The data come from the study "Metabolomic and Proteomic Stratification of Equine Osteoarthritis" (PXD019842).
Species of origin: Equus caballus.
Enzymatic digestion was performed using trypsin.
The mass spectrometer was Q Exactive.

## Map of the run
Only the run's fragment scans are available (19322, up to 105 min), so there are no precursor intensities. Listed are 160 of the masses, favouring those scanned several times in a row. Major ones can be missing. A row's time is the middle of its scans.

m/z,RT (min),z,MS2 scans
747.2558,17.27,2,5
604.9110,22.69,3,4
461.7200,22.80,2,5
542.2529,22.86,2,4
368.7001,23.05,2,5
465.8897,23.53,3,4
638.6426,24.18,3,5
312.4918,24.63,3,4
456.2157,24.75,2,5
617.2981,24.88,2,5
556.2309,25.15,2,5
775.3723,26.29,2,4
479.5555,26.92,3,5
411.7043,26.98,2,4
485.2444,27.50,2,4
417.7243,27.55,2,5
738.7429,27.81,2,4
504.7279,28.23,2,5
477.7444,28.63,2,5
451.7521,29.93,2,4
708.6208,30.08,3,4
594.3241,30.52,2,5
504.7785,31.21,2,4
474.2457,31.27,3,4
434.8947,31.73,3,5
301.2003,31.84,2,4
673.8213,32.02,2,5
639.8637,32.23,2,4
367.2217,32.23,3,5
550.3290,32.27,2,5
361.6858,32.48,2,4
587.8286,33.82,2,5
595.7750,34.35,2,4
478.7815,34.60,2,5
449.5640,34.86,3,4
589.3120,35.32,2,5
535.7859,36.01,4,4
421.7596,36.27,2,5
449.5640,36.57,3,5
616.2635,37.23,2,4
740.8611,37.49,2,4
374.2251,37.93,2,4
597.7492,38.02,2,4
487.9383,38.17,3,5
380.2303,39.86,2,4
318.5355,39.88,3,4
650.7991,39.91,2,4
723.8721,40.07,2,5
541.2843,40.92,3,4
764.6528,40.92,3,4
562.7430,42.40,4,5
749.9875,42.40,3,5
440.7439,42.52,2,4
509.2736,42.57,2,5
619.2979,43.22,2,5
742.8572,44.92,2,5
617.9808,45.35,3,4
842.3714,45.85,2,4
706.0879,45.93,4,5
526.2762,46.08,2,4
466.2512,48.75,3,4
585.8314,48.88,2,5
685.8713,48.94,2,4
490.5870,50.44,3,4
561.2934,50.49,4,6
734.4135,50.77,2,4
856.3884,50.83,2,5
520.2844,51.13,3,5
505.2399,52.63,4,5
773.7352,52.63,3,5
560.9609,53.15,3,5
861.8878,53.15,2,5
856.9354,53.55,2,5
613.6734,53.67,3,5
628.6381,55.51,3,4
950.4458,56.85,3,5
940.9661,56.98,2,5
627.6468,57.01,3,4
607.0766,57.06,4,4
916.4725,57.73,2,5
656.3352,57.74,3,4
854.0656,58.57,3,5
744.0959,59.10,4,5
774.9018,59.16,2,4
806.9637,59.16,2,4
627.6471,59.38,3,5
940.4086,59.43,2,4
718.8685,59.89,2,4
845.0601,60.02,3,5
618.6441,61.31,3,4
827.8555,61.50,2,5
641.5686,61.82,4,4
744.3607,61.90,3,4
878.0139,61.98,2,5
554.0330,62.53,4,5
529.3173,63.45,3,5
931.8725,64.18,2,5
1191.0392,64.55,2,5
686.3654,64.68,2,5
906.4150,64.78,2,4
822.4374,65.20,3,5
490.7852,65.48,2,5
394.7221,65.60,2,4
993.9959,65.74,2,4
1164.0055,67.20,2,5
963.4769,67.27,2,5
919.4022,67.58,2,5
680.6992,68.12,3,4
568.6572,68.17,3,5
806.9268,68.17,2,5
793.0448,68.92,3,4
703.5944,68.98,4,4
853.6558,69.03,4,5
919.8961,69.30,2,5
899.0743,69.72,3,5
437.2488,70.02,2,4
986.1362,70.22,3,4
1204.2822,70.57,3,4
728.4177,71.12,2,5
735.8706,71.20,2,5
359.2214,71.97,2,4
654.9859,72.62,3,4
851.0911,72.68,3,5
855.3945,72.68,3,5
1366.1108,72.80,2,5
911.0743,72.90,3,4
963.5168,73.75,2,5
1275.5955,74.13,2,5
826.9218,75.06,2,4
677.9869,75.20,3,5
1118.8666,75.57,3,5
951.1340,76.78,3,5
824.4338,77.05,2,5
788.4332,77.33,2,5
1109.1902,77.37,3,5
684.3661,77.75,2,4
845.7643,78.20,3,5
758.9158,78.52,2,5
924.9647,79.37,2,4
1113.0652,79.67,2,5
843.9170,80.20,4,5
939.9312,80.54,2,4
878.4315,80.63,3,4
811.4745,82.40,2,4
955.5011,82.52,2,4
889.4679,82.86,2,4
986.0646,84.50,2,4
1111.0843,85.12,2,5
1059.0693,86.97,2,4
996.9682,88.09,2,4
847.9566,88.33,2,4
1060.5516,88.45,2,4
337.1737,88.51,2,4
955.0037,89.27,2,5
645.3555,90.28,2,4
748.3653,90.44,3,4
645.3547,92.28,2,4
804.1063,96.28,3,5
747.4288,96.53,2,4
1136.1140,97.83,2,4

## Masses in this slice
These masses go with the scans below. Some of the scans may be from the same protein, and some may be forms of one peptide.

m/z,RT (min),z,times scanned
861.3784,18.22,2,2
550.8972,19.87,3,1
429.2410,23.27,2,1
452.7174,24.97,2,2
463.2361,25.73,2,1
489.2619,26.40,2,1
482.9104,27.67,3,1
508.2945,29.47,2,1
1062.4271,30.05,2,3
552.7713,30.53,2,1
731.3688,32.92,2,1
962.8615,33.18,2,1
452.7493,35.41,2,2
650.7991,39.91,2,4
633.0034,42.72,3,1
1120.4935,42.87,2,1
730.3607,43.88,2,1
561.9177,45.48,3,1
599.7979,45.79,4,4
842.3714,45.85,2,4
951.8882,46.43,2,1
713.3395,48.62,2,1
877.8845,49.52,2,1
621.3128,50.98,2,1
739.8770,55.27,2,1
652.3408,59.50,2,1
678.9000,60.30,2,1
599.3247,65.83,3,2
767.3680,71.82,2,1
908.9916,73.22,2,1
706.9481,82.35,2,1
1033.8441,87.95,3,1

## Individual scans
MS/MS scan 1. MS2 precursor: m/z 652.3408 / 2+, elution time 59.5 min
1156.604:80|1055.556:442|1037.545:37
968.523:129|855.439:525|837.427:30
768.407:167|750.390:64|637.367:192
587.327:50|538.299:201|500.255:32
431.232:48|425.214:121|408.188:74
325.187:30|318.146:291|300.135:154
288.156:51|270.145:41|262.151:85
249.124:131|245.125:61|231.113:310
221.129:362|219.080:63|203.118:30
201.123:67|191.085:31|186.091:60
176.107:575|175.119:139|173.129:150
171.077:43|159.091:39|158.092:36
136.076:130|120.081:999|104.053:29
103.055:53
Assignment: FTSLSMVLYSR (confidence 99%)
Explained peaks: 104.053 immonium M | 120.081 immonium F | 136.076 immonium Y | 158.092 y1-NH3 | 173.129 internal SL-CO | 175.119 y1 | 191.085 internal SM-CO | 201.123 internal SL | 219.080 internal SM | 221.129 a2 | 231.113 b2-H2O | 245.125 y2-NH3 | 249.124 b2 | 262.151 y2 | 270.145 internal SLS-H2O | 288.156 internal SLS | 318.146 b3-H2O | 408.188 y3-NH3 | 425.214 y3 | 431.232 b4-H2O | 538.299 y4 | 637.367 y5 | 750.390 y6-H2O | 768.407 y6 | 837.427 y7-H2O | 855.439 y7 | 968.523 y8 | 1037.545 y9-H2O | 1055.556 y9 | 1156.604 y10

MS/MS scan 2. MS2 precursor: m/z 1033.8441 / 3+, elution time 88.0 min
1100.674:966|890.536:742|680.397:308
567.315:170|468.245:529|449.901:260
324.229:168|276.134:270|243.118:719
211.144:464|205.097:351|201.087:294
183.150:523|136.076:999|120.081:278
Assignment: GFAEQFMYEYSINYGQAPLPLLVGYTK (confidence 90%)
Explained peaks: 120.081 immonium F | 136.076 immonium Y | 183.150 internal PL-CO | 201.087 internal AE | 205.097 b2 | 211.144 internal PL | 276.134 b3 | 324.229 internal LPL | 468.245 y4 | 567.315 y5 | 680.397 y6 | 890.536 y8 | 1100.674 y10

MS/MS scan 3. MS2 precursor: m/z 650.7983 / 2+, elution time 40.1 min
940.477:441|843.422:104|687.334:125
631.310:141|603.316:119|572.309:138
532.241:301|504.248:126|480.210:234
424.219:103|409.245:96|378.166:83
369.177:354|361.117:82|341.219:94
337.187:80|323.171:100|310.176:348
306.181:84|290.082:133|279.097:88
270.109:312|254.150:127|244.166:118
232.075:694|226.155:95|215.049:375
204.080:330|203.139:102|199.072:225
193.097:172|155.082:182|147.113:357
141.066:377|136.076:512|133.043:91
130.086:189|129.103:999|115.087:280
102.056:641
Assignment: AC(cam)EPGVDYVYK (confidence 99%)
Explained peaks: 102.056 immonium E | 129.103 y1-H2O | 130.086 y1-NH3 | 133.043 immonium C(cam) | 136.076 immonium Y | 147.113 y1 | 204.080 a2 | 232.075 b2 | 254.150 internal PGV | 310.176 y2 | 361.117 b3 | 369.177 internal PGVD | 378.166 internal VDY | 409.245 y3 | 532.241 internal PGVDY | 572.309 y4 | 631.310 internal PGVDYV | 687.334 y5 | 843.422 y7 | 940.477 y8

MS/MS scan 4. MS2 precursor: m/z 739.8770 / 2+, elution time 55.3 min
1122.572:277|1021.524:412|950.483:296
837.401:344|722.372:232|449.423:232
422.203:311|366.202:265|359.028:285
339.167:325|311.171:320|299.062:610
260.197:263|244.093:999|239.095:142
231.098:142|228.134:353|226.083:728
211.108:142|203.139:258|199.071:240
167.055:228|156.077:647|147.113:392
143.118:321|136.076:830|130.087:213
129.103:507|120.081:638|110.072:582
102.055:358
Assignment: ENLTALDMTTELK (confidence 99%)
Explained peaks: 102.055 a1 | 129.103 y1-H2O | 130.087 y1-NH3 | 147.113 y1 | 226.083 b2-H2O | 228.134 internal NL | 231.098 internal TE | 244.093 b2 | 260.197 y2 | 339.167 b3-H2O | 722.372 y6 | 837.401 y7 | 950.483 y8 | 1021.524 y9 | 1122.572 y10

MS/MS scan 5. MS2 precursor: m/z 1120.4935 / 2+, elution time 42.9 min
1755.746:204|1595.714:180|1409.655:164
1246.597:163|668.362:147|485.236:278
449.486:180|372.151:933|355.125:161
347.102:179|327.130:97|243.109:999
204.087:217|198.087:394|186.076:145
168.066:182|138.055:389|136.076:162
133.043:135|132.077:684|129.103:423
Assignment: (cam)-GQELC(cam)ADYSENTFTEYKK (confidence 35%)
Explained peaks: 129.103 y1-H2O | 133.043 immonium C(cam) | 136.076 immonium Y | 243.109 b2 | 347.102 internal C(cam)AD | 355.125 b3-NH3 | 372.151 b3 | 485.236 b4 | 668.362 y5 | 1246.597 y10 | 1409.655 y11 | 1595.714 y13 | 1755.746 y14

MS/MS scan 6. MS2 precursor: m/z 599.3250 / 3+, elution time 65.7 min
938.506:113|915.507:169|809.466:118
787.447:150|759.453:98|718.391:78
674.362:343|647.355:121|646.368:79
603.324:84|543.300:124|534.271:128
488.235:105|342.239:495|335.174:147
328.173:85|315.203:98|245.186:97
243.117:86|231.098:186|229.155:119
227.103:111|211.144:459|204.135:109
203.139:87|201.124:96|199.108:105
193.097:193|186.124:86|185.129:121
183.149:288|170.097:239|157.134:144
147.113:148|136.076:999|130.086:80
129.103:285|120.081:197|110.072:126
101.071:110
Assignment: RPYSVAIAGYALAQMGK (confidence 99%)
Explained peaks: 101.071 immonium Q | 129.103 y1-H2O | 130.086 y1-NH3 | 136.076 immonium Y | 147.113 y1 | 186.124 y2-H2O | 204.135 y2 | 335.174 y3 | 534.271 y5 | 603.324 b5 | 646.368 a6 | 647.355 y6 | 674.362 b6 | 718.391 y7 | 759.453 a7 | 787.447 b7 | 915.507 b9

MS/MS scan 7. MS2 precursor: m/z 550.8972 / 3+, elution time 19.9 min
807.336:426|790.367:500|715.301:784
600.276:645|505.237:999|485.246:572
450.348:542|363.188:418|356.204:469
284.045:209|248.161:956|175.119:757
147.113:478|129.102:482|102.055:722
Assignment: (cam)-RAAEDDEDDDVDTK (confidence 70%)
Explained peaks: 102.055 immonium E | 129.102 y1-H2O | 147.113 y1 | 248.161 y2 | 356.204 b3 | 363.188 y3 | 485.246 b4 | 600.276 b5 | 715.301 b6 | 807.336 y7

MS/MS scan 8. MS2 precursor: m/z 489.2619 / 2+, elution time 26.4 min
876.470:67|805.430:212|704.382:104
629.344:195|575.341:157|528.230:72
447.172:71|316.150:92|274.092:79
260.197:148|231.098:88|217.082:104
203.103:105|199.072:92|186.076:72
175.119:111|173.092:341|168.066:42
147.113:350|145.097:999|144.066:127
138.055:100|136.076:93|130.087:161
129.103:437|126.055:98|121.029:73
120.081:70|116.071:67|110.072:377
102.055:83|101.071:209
Assignment: TATESEVLK (confidence 99%)
Explained peaks: 102.055 immonium E | 129.103 y1-H2O | 130.087 y1-NH3 | 145.097 a2 | 147.113 y1 | 173.092 b2 | 199.072 internal ES-H2O | 203.103 internal TE-CO | 217.082 internal ES | 231.098 internal TE | 260.197 y2 | 316.150 internal SEV | 447.172 internal TESE | 575.341 y5 | 704.382 y6 | 805.430 y7 | 876.470 y8

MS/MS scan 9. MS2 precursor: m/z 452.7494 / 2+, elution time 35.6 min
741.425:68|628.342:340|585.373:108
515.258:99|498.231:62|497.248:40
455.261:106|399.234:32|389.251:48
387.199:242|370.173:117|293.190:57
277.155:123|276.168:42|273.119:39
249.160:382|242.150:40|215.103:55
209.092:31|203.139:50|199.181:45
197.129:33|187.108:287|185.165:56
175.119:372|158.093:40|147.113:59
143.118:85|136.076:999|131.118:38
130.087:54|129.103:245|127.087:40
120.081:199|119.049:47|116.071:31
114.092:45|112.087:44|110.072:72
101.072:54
Assignment: YITHDKK (confidence 85%)
Explained peaks: 110.072 immonium H | 129.103 y1-H2O | 130.087 y1-NH3 | 136.076 immonium Y | 147.113 y1 | 249.160 a2 | 277.155 b2 | 497.248 b4-H2O | 515.258 b4 | 628.342 y5 | 741.425 y6

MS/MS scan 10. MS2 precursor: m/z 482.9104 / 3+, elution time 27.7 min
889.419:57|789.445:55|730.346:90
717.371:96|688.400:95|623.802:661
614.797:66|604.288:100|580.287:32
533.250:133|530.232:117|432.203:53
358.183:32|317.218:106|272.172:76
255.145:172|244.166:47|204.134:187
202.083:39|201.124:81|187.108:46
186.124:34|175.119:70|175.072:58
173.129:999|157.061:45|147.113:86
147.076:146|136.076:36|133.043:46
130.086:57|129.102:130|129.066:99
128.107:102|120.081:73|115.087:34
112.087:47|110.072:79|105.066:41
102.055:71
Assignment: SISNRGDLATC(cam)PR (confidence 99%)
Explained peaks: 112.087 immonium R-NH3 | 133.043 immonium C(cam) | 173.129 a2 | 175.119 y1 | 201.124 b2 | 202.083 internal SN | 255.145 y2-NH3 | 272.172 y2 | 358.183 internal SNR | 432.203 y3 | 533.250 y4 | 580.287 y10(2+) | 604.288 y5 | 614.797 y11-H2O(2+) | 623.802 y11(2+) | 717.371 y6 | 730.346 b7 | 889.419 y8

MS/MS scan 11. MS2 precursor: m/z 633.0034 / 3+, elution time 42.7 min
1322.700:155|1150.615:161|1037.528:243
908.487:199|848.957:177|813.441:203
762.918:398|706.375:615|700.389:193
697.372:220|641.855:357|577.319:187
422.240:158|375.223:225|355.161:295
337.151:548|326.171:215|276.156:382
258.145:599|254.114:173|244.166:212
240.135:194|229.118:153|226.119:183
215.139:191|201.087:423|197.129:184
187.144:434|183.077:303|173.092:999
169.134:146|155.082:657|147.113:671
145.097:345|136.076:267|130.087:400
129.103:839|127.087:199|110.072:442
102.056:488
Assignment: EAATLESERPLPVEVEK (confidence 99%)
Explained peaks: 102.056 a1 | 129.103 y1-H2O | 130.087 y1-NH3 | 147.113 y1 | 169.134 internal PV-CO | 173.092 a2 | 183.077 b2-H2O | 187.144 internal TL-CO | 197.129 internal PV | 201.087 b2 | 215.139 internal TL | 229.118 internal VE | 254.114 b3-H2O | 258.145 y2-H2O | 276.156 y2 | 326.171 internal PVE | 355.161 b4-H2O | 375.223 y3 | 641.855 y11(2+) | 697.372 b13(2+) | 700.389 y6 | 706.375 y12(2+) | 762.918 y13(2+) | 813.441 y14(2+) | 848.957 y15(2+)

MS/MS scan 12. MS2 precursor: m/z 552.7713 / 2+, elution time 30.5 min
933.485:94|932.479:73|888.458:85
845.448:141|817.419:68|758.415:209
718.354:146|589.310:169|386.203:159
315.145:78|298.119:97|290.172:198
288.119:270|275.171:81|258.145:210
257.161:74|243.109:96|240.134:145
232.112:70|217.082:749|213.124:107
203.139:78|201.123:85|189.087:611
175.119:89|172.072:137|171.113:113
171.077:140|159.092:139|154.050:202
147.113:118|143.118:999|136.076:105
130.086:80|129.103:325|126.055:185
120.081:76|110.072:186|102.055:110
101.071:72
Assignment: SEAVEWQQK (confidence 99%)
Explained peaks: 101.071 immonium Q | 102.055 immonium E | 129.103 y1-H2O | 130.086 y1-NH3 | 143.118 internal AV-CO | 147.113 y1 | 159.092 immonium W | 171.113 internal AV | 189.087 a2 | 217.082 b2 | 257.161 y2-H2O | 258.145 y2-NH3 | 275.171 y2 | 288.119 b3 | 315.145 internal WQ | 386.203 y3-NH3 | 589.310 y4 | 718.354 y5 | 817.419 y6 | 888.458 y7

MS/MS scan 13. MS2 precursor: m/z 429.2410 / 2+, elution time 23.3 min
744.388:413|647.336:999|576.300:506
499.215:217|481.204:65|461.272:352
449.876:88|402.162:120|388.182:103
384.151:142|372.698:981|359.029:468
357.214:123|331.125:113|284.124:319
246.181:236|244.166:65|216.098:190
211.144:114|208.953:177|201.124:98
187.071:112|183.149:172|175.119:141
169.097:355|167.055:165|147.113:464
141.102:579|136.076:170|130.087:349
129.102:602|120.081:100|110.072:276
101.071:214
Assignment: LPADSQVK (confidence 99%)
Explained peaks: 101.071 immonium Q | 129.102 y1-H2O | 130.087 y1-NH3 | 141.102 internal PA-CO | 147.113 y1 | 169.097 internal PA | 183.149 a2 | 187.071 internal AD | 211.144 b2 | 216.098 internal SQ | 246.181 y2 | 284.124 internal PAD | 331.125 internal DSQ | 357.214 y3-NH3 | 372.698 y7(2+) | 402.162 internal ADSQ | 461.272 y4 | 499.215 internal PADSQ | 576.300 y5 | 647.336 y6 | 744.388 y7

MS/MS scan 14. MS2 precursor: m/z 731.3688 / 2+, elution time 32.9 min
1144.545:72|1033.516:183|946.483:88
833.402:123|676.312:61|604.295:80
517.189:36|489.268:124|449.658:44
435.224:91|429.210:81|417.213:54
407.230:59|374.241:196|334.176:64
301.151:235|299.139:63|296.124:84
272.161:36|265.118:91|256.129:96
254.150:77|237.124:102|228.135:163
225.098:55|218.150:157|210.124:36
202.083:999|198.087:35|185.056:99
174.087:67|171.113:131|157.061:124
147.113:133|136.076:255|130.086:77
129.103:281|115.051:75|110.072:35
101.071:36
Assignment: SNVQSLTQDDGVAK (confidence 90%)
Explained peaks: 101.071 immonium Q | 129.103 y1-H2O | 130.086 y1-NH3 | 147.113 y1 | 171.113 internal VA | 174.087 a2 | 185.056 b2-NH3 | 202.083 b2 | 218.150 y2 | 228.135 internal VQ | 301.151 b3 | 374.241 y4 | 429.210 b4 | 489.268 y5 | 604.295 y6 | 833.402 y8 | 946.483 y9 | 1033.516 y10 | 1144.545 y11-NH3

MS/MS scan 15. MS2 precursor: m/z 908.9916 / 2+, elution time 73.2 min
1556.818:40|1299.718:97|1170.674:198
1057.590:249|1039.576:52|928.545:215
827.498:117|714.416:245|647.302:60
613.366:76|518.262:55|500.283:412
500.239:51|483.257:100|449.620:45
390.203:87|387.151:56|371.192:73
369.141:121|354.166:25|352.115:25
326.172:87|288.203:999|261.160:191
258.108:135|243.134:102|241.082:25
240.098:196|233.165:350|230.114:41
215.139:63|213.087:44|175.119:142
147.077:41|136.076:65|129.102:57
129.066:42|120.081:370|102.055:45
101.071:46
Assignment: FLEQELETITIPDLR (confidence 99%)
Explained peaks: 101.071 immonium Q | 102.055 immonium E | 120.081 immonium F | 175.119 y1 | 213.087 internal PD | 215.139 internal TI | 230.114 internal EQ-CO | 233.165 a2 | 240.098 internal EQ-H2O | 243.134 internal LE | 258.108 internal EQ | 261.160 b2 | 288.203 y2 | 326.172 internal IPD | 369.141 internal EQE-H2O | 371.192 internal LEQ | 387.151 internal EQE | 390.203 b3 | 483.257 y4-NH3 | 500.239 internal LEQE | 500.283 y4 | 518.262 b4 | 613.366 y5 | 647.302 b5 | 714.416 y6 | 827.498 y7 | 928.545 y8 | 1039.576 y9-H2O | 1057.590 y9 | 1170.674 y10 | 1299.718 y11 | 1556.818 y13

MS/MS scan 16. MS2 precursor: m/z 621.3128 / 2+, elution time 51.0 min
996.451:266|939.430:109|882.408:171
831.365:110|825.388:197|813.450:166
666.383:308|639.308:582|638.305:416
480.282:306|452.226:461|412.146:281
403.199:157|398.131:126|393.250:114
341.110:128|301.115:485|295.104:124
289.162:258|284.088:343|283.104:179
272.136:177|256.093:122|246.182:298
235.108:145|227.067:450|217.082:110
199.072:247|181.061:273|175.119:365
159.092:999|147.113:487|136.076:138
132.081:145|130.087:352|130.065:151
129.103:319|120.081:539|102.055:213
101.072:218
Assignment: QN(deam)GQFSVSFVK (confidence 99%)
Explained peaks: 101.072 a1 | 120.081 immonium F | 129.103 y1-H2O | 130.087 y1-NH3 | 147.113 y1 | 227.067 b2-NH3 | 235.108 internal FS | 246.182 y2 | 283.104 b3-H2O | 284.088 b3-NH3 | 301.115 b3 | 393.250 y3 | 412.146 b4-NH3 | 480.282 y4 | 666.383 y6 | 813.450 y7 | 831.365 b8-H2O | 996.451 b9

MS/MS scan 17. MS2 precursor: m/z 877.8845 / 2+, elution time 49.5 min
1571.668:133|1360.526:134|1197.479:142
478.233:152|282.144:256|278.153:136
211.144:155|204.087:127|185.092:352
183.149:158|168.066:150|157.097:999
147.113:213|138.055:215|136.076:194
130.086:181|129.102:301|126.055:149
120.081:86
Assignment: SPPLYC(cam)DSEIDAEMK (confidence 99%)
Explained peaks: 129.102 y1-H2O | 130.086 y1-NH3 | 136.076 immonium Y | 147.113 y1 | 157.097 a2 | 183.149 internal PL-CO | 185.092 b2 | 211.144 internal PL | 278.153 y2 | 282.144 b3 | 478.233 y4 | 1197.479 y10

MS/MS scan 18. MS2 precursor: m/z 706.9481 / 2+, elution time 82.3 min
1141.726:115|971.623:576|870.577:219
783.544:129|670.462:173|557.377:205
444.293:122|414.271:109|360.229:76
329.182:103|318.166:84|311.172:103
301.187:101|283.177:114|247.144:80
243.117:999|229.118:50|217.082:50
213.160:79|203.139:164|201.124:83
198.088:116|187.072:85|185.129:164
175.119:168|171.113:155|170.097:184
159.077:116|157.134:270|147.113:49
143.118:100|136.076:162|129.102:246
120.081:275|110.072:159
Assignment: IGTGITSLILGVIR (confidence 99%)
Explained peaks: 143.118 a2 | 171.113 b2 | 175.119 y1 | 301.187 a4 | 311.172 b4-H2O | 329.182 b4 | 444.293 y4 | 557.377 y5 | 670.462 y6 | 783.544 y7 | 870.577 y8 | 971.623 y9 | 1141.726 y11

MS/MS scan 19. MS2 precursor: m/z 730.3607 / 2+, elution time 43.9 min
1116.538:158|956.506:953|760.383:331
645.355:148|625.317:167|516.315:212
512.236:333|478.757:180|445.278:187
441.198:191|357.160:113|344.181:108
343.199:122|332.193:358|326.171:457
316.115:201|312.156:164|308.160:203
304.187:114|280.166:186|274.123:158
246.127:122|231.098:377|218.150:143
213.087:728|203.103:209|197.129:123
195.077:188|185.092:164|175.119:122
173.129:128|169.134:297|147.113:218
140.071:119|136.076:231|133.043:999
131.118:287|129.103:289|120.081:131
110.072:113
Assignment: ETLC(cam)PVDEAINAK (confidence 99%)
Explained peaks: 129.103 y1-H2O | 133.043 immonium C(cam) | 147.113 y1 | 169.134 internal PV-CO | 197.129 internal PV | 203.103 a2 | 213.087 b2-H2O | 218.150 y2 | 231.098 b2 | 246.127 internal LC(cam)-CO | 274.123 internal LC(cam) | 312.156 internal PVD | 316.115 internal DEA | 326.171 b3-H2O | 332.193 y3 | 344.181 b3 | 357.160 internal C(cam)PV | 441.198 internal PVDE | 445.278 y4 | 478.757 y9(2+) | 512.236 internal PVDEA | 516.315 y5 | 625.317 internal PVDEAI | 645.355 y6 | 760.383 y7 | 956.506 y9 | 1116.538 y10

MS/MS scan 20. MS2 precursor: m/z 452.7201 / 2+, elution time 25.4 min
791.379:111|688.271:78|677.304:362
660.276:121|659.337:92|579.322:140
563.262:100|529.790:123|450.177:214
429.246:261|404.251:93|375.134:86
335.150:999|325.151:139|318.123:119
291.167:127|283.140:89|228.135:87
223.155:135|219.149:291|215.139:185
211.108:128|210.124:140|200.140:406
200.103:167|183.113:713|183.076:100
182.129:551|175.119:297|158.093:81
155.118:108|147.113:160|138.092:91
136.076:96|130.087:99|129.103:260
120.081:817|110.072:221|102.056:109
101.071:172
Assignment: QVNLDC(cam)R (confidence 99%)
Explained peaks: 101.071 a1 | 158.093 y1-NH3 | 175.119 y1 | 200.140 a2 | 210.124 b2-H2O | 211.108 b2-NH3 | 228.135 b2 | 318.123 y2-NH3 | 325.151 b3-NH3 | 335.150 y2 | 450.177 y3 | 563.262 y4 | 660.276 y5-NH3 | 677.304 y5

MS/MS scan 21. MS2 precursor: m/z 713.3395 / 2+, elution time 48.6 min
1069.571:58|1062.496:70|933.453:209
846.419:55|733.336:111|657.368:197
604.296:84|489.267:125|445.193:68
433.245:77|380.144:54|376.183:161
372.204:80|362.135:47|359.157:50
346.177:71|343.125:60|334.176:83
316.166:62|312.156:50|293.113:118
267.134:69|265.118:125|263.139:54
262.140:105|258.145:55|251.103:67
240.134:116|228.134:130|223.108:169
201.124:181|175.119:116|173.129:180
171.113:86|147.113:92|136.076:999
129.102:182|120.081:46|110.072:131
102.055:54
Assignment: LSYESLEDINDK (confidence 99%)
Explained peaks: 102.055 immonium E | 129.102 y1-H2O | 136.076 immonium Y | 147.113 y1 | 173.129 a2 | 201.124 b2 | 223.108 internal SY-CO | 228.134 internal IN | 251.103 internal SY | 262.140 y2 | 265.118 internal YE-CO | 293.113 internal YE | 346.177 b3-H2O | 359.157 y3-NH3 | 362.135 internal SYE-H2O | 376.183 y3 | 380.144 internal SYE | 445.193 internal SLED | 489.267 y4 | 604.296 y5 | 733.336 y6 | 846.419 y7 | 933.453 y8 | 1062.496 y9

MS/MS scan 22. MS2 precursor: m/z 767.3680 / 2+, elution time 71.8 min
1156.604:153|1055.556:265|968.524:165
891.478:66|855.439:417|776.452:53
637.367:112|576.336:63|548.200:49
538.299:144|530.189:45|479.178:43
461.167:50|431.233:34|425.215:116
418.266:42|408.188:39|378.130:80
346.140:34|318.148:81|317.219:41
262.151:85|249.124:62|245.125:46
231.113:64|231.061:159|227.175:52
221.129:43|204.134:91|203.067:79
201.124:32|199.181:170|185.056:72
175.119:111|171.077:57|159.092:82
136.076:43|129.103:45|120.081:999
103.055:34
Against scan 1, this peptide measures about 230.05 Da heavier. The peaks in common include that scan's y2, y3, y4, y5, y7, y8, y9 and y10. Shifted by that mass: scan 1's b2 to 479.178 (b4 here).
Assignment: DDFTSLSMVLYSR (confidence 99%)
Explained peaks: 120.081 immonium F | 136.076 immonium Y | 175.119 y1 | 201.124 internal SL | 203.067 a2 | 221.129 internal FT-CO | 231.061 b2 | 231.113 internal FT-H2O | 245.125 y2-NH3 | 249.124 internal FT | 262.151 y2 | 318.148 internal SMV | 378.130 b3 | 408.188 y3-NH3 | 425.215 y3 | 431.233 internal LSMV | 461.167 b4-H2O | 479.178 b4 | 538.299 y4 | 548.200 b5-H2O | 637.367 y5 | 855.439 y7 | 968.524 y8 | 1055.556 y9 | 1156.604 y10
Probably co-isolated: LLDNWDSLGTTLGK, charge 2, m/z 766.90; its peaks: 204.134 y2 | 227.175 b2 | 317.219 y3 | 418.266 y4 | 576.336 y6 | 776.452 y8 | 891.478 y9

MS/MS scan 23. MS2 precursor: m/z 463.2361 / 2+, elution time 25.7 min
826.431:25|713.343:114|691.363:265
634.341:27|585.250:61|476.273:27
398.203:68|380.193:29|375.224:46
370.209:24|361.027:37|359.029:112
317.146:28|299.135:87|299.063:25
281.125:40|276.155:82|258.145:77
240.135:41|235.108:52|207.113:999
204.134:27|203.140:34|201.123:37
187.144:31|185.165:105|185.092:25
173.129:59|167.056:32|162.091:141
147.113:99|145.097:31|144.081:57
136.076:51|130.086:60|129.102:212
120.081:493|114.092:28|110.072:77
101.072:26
Assignment: SFGGTTVEK (confidence 99%)
Explained peaks: 120.081 immonium F | 129.102 y1-H2O | 130.086 y1-NH3 | 147.113 y1 | 173.129 internal TV-CO | 201.123 internal TV | 207.113 a2 | 235.108 b2 | 258.145 y2-H2O | 276.155 y2 | 317.146 internal GGTT | 375.224 y3 | 476.273 y4 | 634.341 y6 | 691.363 y7

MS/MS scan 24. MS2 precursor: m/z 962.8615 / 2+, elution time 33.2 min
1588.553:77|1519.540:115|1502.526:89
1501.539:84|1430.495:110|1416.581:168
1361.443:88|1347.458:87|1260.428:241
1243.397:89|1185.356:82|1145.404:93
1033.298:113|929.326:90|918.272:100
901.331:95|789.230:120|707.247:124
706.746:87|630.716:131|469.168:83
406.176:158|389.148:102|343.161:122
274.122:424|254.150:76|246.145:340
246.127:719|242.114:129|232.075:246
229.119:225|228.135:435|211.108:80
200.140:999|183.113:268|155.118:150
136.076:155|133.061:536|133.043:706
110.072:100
Assignment: NLDEC(cam)C(cam)HSEDSTAC(cam)LN (confidence 99%)
Explained peaks: 110.072 immonium H | 133.043 immonium C(cam) | 133.061 y1 | 200.140 a2 | 211.108 b2-NH3 | 228.135 b2 | 229.119 y2-NH3 | 232.075 internal AC(cam) | 246.127 internal C(cam)L-CO | 246.145 y2 | 274.122 internal C(cam)L | 343.161 b3 | 389.148 y3-NH3 | 406.176 y3 | 469.168 internal HSED | 630.716 b10(2+) | 901.331 a7 | 929.326 b7 | 1145.404 b9 | 1243.397 b10-NH3 | 1260.428 b10 | 1347.458 b11 | 1430.495 b12-H2O | 1501.539 b13-H2O | 1502.526 b13-NH3 | 1519.540 b13

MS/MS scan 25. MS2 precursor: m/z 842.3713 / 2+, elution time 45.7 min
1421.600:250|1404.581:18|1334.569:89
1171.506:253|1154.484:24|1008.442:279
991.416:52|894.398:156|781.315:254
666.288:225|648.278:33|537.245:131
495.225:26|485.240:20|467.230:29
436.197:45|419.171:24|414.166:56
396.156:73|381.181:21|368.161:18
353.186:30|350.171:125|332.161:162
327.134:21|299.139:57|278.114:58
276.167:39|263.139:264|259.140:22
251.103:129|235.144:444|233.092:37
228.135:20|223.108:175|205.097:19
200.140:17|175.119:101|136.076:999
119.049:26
Assignment: VYSYYNLDETC(cam)TR (confidence 99%)
Explained peaks: 136.076 immonium Y | 175.119 y1 | 200.140 internal NL-CO | 223.108 internal YS-CO | 228.135 internal NL | 233.092 internal YS-H2O | 235.144 a2 | 251.103 internal YS | 259.140 y2-NH3 | 263.139 b2 | 276.167 y2 | 278.114 internal YN | 299.139 internal YY-CO | 327.134 internal YY | 332.161 b3-H2O | 350.171 b3 | 396.156 internal YSY-H2O | 414.166 internal YSY | 419.171 y3-NH3 | 436.197 y3 | 495.225 b4-H2O | 537.245 y4 | 648.278 y5-H2O | 666.288 y5 | 781.315 y6 | 894.398 y7 | 991.416 y8-NH3 | 1008.442 y8 | 1154.484 y9-NH3 | 1171.506 y9 | 1334.569 y10 | 1404.581 y11-NH3 | 1421.600 y11

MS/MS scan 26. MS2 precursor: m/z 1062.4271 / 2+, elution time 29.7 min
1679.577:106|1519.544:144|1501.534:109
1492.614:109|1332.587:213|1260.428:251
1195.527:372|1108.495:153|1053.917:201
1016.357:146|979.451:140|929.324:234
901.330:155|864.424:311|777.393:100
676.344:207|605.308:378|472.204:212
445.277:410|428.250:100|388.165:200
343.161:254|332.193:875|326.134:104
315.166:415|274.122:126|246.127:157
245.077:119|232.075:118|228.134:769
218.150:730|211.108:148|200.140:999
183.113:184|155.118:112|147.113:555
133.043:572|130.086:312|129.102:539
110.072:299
Relative to scan 24, the neutral mass is about 199.13 Da heavier. Recurring here: scan 24's b2, b3, b7, b10 and b13. Shifted by that mass: scan 24's y1 to 332.193 (y3 here), y2 to 445.277 (y4 here), y3 to 605.308 (y5 here).
Assignment: NLDEC(cam)C(cam)HSEDSTAC(cam)LNAK (confidence 99%)
Explained peaks: 110.072 immonium H | 129.102 y1-H2O | 130.086 y1-NH3 | 133.043 immonium C(cam) | 147.113 y1 | 200.140 a2 | 211.108 b2-NH3 | 218.150 y2 | 228.134 b2 | 232.075 internal AC(cam) | 245.077 internal DE | 246.127 internal C(cam)L-CO | 274.122 internal C(cam)L | 315.166 a3 | 326.134 b3-NH3 | 332.193 y3 | 343.161 b3 | 388.165 internal C(cam)LN | 428.250 y4-NH3 | 445.277 y4 | 472.204 b4 | 605.308 y5 | 676.344 y6 | 777.393 y7 | 864.424 y8 | 901.330 a7 | 929.324 b7 | 979.451 y9 | 1016.357 b8 | 1053.917 precursor-NH3(2+) | 1108.495 y10 | 1195.527 y11 | 1260.428 b10 | 1332.587 y12 | 1492.614 y13 | 1501.534 b13-H2O | 1519.544 b13 | 1679.577 b14

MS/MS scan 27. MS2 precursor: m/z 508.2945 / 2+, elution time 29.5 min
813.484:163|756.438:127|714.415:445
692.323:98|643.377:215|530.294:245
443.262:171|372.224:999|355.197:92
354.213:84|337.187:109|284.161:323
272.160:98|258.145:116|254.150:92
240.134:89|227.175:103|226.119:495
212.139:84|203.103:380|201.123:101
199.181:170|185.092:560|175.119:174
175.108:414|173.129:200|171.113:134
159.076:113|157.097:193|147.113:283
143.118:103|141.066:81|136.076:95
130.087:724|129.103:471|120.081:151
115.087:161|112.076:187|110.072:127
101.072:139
Assignment: TTVALSAPQK (confidence 99%)
Explained peaks: 101.072 immonium Q | 129.103 y1-H2O | 130.087 y1-NH3 | 141.066 internal SA-H2O | 143.118 internal VA-CO | 147.113 y1 | 159.076 internal SA | 171.113 internal VA | 173.129 internal TV-CO | 175.108 a2 | 185.092 b2-H2O | 201.123 internal TV | 203.103 b2 | 226.119 internal PQ | 254.150 internal TVA-H2O | 258.145 y2-NH3 | 272.160 internal TVA | 284.161 b3-H2O | 354.213 y3-H2O | 355.197 b4-H2O | 372.224 y3 | 443.262 y4 | 530.294 y5 | 643.377 y6 | 714.415 y7 | 813.484 y8

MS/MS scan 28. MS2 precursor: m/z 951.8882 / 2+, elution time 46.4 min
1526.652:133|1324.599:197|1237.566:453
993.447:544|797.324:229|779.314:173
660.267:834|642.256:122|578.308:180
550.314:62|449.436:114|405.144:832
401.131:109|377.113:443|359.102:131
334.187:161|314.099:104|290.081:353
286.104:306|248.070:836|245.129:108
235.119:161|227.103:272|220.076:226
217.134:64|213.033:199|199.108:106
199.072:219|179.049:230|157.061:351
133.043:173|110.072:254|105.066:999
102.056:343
Assignment: SC(cam)ESDSPFPVHPGTPEC(cam) (confidence 99%)
Explained peaks: 102.056 immonium E | 110.072 immonium H | 133.043 immonium C(cam) | 179.049 y1 | 199.108 internal TP | 217.134 internal PF-CO | 220.076 a2 | 227.103 internal PE | 235.119 internal HP | 245.129 internal PF | 248.070 b2 | 290.081 y2-H2O | 334.187 internal PVH | 359.102 b3-H2O | 377.113 b3 | 405.144 y3 | 578.308 internal PFPVH | 642.256 y6-H2O | 660.267 y6 | 779.314 y7-H2O | 797.324 y7 | 993.447 y9 | 1237.566 y11 | 1324.599 y12 | 1526.652 y14

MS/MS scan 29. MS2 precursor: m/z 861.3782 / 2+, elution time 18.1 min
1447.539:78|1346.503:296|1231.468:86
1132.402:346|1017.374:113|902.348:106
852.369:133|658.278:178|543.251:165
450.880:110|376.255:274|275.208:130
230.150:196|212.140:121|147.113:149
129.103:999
Assignment: RAAEDDEDDDVDTKK (confidence 99%)
Explained peaks: 129.103 y1-H2O | 147.113 y1 | 212.140 internal TK-H2O | 230.150 internal TK | 275.208 y2 | 376.255 y3 | 543.251 b5 | 658.278 b6 | 852.369 precursor-H2O(2+) | 902.348 b8 | 1017.374 b9 | 1132.402 b10 | 1231.468 b11 | 1346.503 b12 | 1447.539 b13

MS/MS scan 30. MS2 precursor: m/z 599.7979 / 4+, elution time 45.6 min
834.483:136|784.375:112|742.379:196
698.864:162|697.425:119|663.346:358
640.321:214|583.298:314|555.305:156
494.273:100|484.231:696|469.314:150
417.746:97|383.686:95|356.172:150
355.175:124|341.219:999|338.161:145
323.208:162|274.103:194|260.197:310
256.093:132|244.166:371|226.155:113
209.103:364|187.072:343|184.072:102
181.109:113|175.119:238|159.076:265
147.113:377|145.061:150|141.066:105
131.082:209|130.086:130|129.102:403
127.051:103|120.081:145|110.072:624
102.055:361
Assignment: HAFAGVGSGESASGEAFHVEKPPK (confidence 99%)
Explained peaks: 102.055 immonium E | 110.072 immonium H | 120.081 immonium F | 127.051 internal GS-H2O | 129.102 y1-H2O | 130.086 y1-NH3 | 131.082 internal SA-CO | 141.066 internal SA-H2O | 145.061 internal GS | 147.113 y1 | 159.076 internal SA | 181.109 a2 | 187.072 internal GE | 209.103 b2 | 226.155 y2-H2O | 244.166 y2 | 256.093 internal SGE-H2O | 274.103 internal SGE | 323.208 y3-H2O | 338.161 b3-H2O | 341.219 y3 | 355.175 b8-H2O(2+) | 356.172 b3 | 383.686 b9-H2O(2+) | 417.746 y7(2+) | 469.314 y4 | 484.231 b5 | 494.273 internal HVEK | 555.305 a6 | 583.298 b6 | 640.321 b7 | 663.346 y12(2+) | 697.425 y6 | 698.864 y13(2+) | 742.379 y14(2+) | 784.375 b9 | 834.483 y7

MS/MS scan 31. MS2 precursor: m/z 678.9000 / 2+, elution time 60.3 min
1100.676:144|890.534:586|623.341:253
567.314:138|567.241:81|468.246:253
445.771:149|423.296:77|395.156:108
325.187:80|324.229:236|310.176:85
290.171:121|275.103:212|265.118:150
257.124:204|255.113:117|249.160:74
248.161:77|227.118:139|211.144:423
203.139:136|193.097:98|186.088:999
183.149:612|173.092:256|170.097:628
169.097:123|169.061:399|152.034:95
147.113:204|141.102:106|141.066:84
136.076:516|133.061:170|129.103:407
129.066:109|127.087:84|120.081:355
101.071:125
Relative to scan 2, the neutral mass is about 1742.73 Da lighter. The peaks in common include scan 2's y4, y5, y8 and y10.
Assignment: GQAPLPLLVGYTK (confidence 99%)
Explained peaks: 101.071 immonium Q | 129.103 y1-H2O | 136.076 immonium Y | 147.113 y1 | 169.061 b2-NH3 | 186.088 b2 | 248.161 y2 | 257.124 b3 | 324.229 internal LPL | 423.296 internal PLLV | 445.771 y8(2+) | 468.246 y4 | 567.314 y5 | 890.534 y8 | 1100.676 y10

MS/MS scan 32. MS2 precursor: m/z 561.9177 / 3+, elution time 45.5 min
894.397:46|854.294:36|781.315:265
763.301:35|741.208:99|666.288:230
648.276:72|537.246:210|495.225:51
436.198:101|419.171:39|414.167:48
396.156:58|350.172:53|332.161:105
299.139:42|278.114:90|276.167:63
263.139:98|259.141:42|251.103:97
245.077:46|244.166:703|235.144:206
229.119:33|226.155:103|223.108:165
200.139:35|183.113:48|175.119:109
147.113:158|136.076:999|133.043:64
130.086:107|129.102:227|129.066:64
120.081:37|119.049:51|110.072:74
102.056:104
The same neutral mass as scan 25, in a different charge state and at about the same time. The peaks in common include that scan's b3, y1, y2, y3, y4, y5, y6 and y7.
Assignment: VYSYYNLDETC(cam)TR (confidence 99%)
Explained peaks: 102.056 immonium E | 133.043 immonium C(cam) | 136.076 immonium Y | 175.119 y1 | 223.108 internal YS-CO | 229.119 internal LD | 235.144 a2 | 245.077 internal DE | 251.103 internal YS | 259.141 y2-NH3 | 263.139 b2 | 276.167 y2 | 278.114 internal YN | 332.161 b3-H2O | 350.172 b3 | 396.156 internal YSY-H2O | 414.167 internal YSY | 419.171 y3-NH3 | 436.198 y3 | 495.225 b4-H2O | 537.246 y4 | 648.276 y5-H2O | 666.288 y5 | 763.301 y6-H2O | 781.315 y6 | 894.397 y7

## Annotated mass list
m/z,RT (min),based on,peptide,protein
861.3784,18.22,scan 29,RAAEDDEDDDVDTKK,Prothymosin alpha (A0A9L0RBN8)
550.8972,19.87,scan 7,(cam)-RAAEDDEDDDVDTK (uncertain),"Prothymosin alpha (A0A9L0RBN8), if the peptide is right"
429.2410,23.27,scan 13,LPADSQVK,NCF1
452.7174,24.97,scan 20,QVNLDC(cam)R,RETN
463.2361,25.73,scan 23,SFGGTTVEK,Complement C3 (A0A9L0RG95)
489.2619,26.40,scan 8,TATESEVLK,MTHFD1
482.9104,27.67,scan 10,SISNRGDLATC(cam)PR,RETN
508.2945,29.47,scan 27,TTVALSAPQK,GM2A
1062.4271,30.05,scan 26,NLDEC(cam)C(cam)HSEDSTAC(cam)LNAK,Vitamin D-binding protein (F6T0P6)
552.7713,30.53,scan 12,SEAVEWQQK,MSN
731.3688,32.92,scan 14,SNVQSLTQDDGVAK,Complement C3 (A0A9L0RG95)
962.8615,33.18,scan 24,NLDEC(cam)C(cam)HSEDSTAC(cam)LN,Vitamin D-binding protein (F6T0P6)
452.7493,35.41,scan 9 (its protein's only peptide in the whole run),YITHDKK,MROH8 (rests on one peptide)
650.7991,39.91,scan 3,AC(cam)EPGVDYVYK,Complement C3 (A0A9L0RG95)
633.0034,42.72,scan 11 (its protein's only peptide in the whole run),EAATLESERPLPVEVEK,HDGF (rests on one peptide)
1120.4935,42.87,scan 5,(cam)-GQELC(cam)ADYSENTFTEYKK (only a guess),"Vitamin D-binding protein (F6T0P6), if the peptide is right"
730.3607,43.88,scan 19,ETLC(cam)PVDEAINAK,RETN
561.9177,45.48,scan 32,VYSYYNLDETC(cam)TR,Complement C3 (A0A9L0RG95)
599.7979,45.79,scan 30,HAFAGVGSGESASGEAFHVEKPPK,AHSG
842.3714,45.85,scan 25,VYSYYNLDETC(cam)TR,Complement C3 (A0A9L0RG95)
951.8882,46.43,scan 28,SC(cam)ESDSPFPVHPGTPEC(cam),Vitamin D-binding protein (F6T0P6)
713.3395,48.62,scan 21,LSYESLEDINDK,Complement C5 (A0A9L0RMF3)
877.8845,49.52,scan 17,SPPLYC(cam)DSEIDAEMK,Vitamin D-binding protein (F6T0P6)
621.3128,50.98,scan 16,QN(deam)GQFSVSFVK,AHSG
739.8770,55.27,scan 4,ENLTALDMTTELK,CASP1
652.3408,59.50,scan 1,FTSLSMVLYSR,Vitamin D-binding protein (F6T0P6)
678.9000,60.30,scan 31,GQAPLPLLVGYTK,Vitamin D-binding protein (F6T0P6)
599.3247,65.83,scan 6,RPYSVAIAGYALAQMGK,Complement C3 (A0A9L0RG95)
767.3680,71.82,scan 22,DDFTSLSMVLYSR,Vitamin D-binding protein (F6T0P6)
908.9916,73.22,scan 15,FLEQELETITIPDLR,PLTP
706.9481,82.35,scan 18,IGTGITSLILGVIR,RETN
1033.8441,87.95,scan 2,GFAEQFMYEYSINYGQAPLPLLVGYTK,Vitamin D-binding protein (F6T0P6)

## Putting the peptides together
- Scans 1, 2, 17, 22, 24, 26, 28 and 31: 8 peptides of Vitamin D-binding protein (GC, F6T0P6). These scans cover residues 52-64, 109-125, 168-194, 385-402 and 471-485 of its 488 residues. Scan 5 may belong here too.
- Scans 3, 6, 14, 23, 25 and 32: 5 peptides of Complement C3 (C3, A0A9L0RG95). These scans cover residues 184-192, 467-480, 1258-1274, 1552-1564 and 1609-1619 of its 1736 residues.
- Scans 10, 18, 19 and 20: 4 peptides of Resistin (RETN, F6W1S0). These scans cover residues 123-169 of its 214 residues.
- Scans 16 and 30: 2 peptides of Alpha-2-HS-glycoprotein (AHSG, A0A5F5Q0V8). These scans cover residues 120-130 and 314-337 of its 363 residues.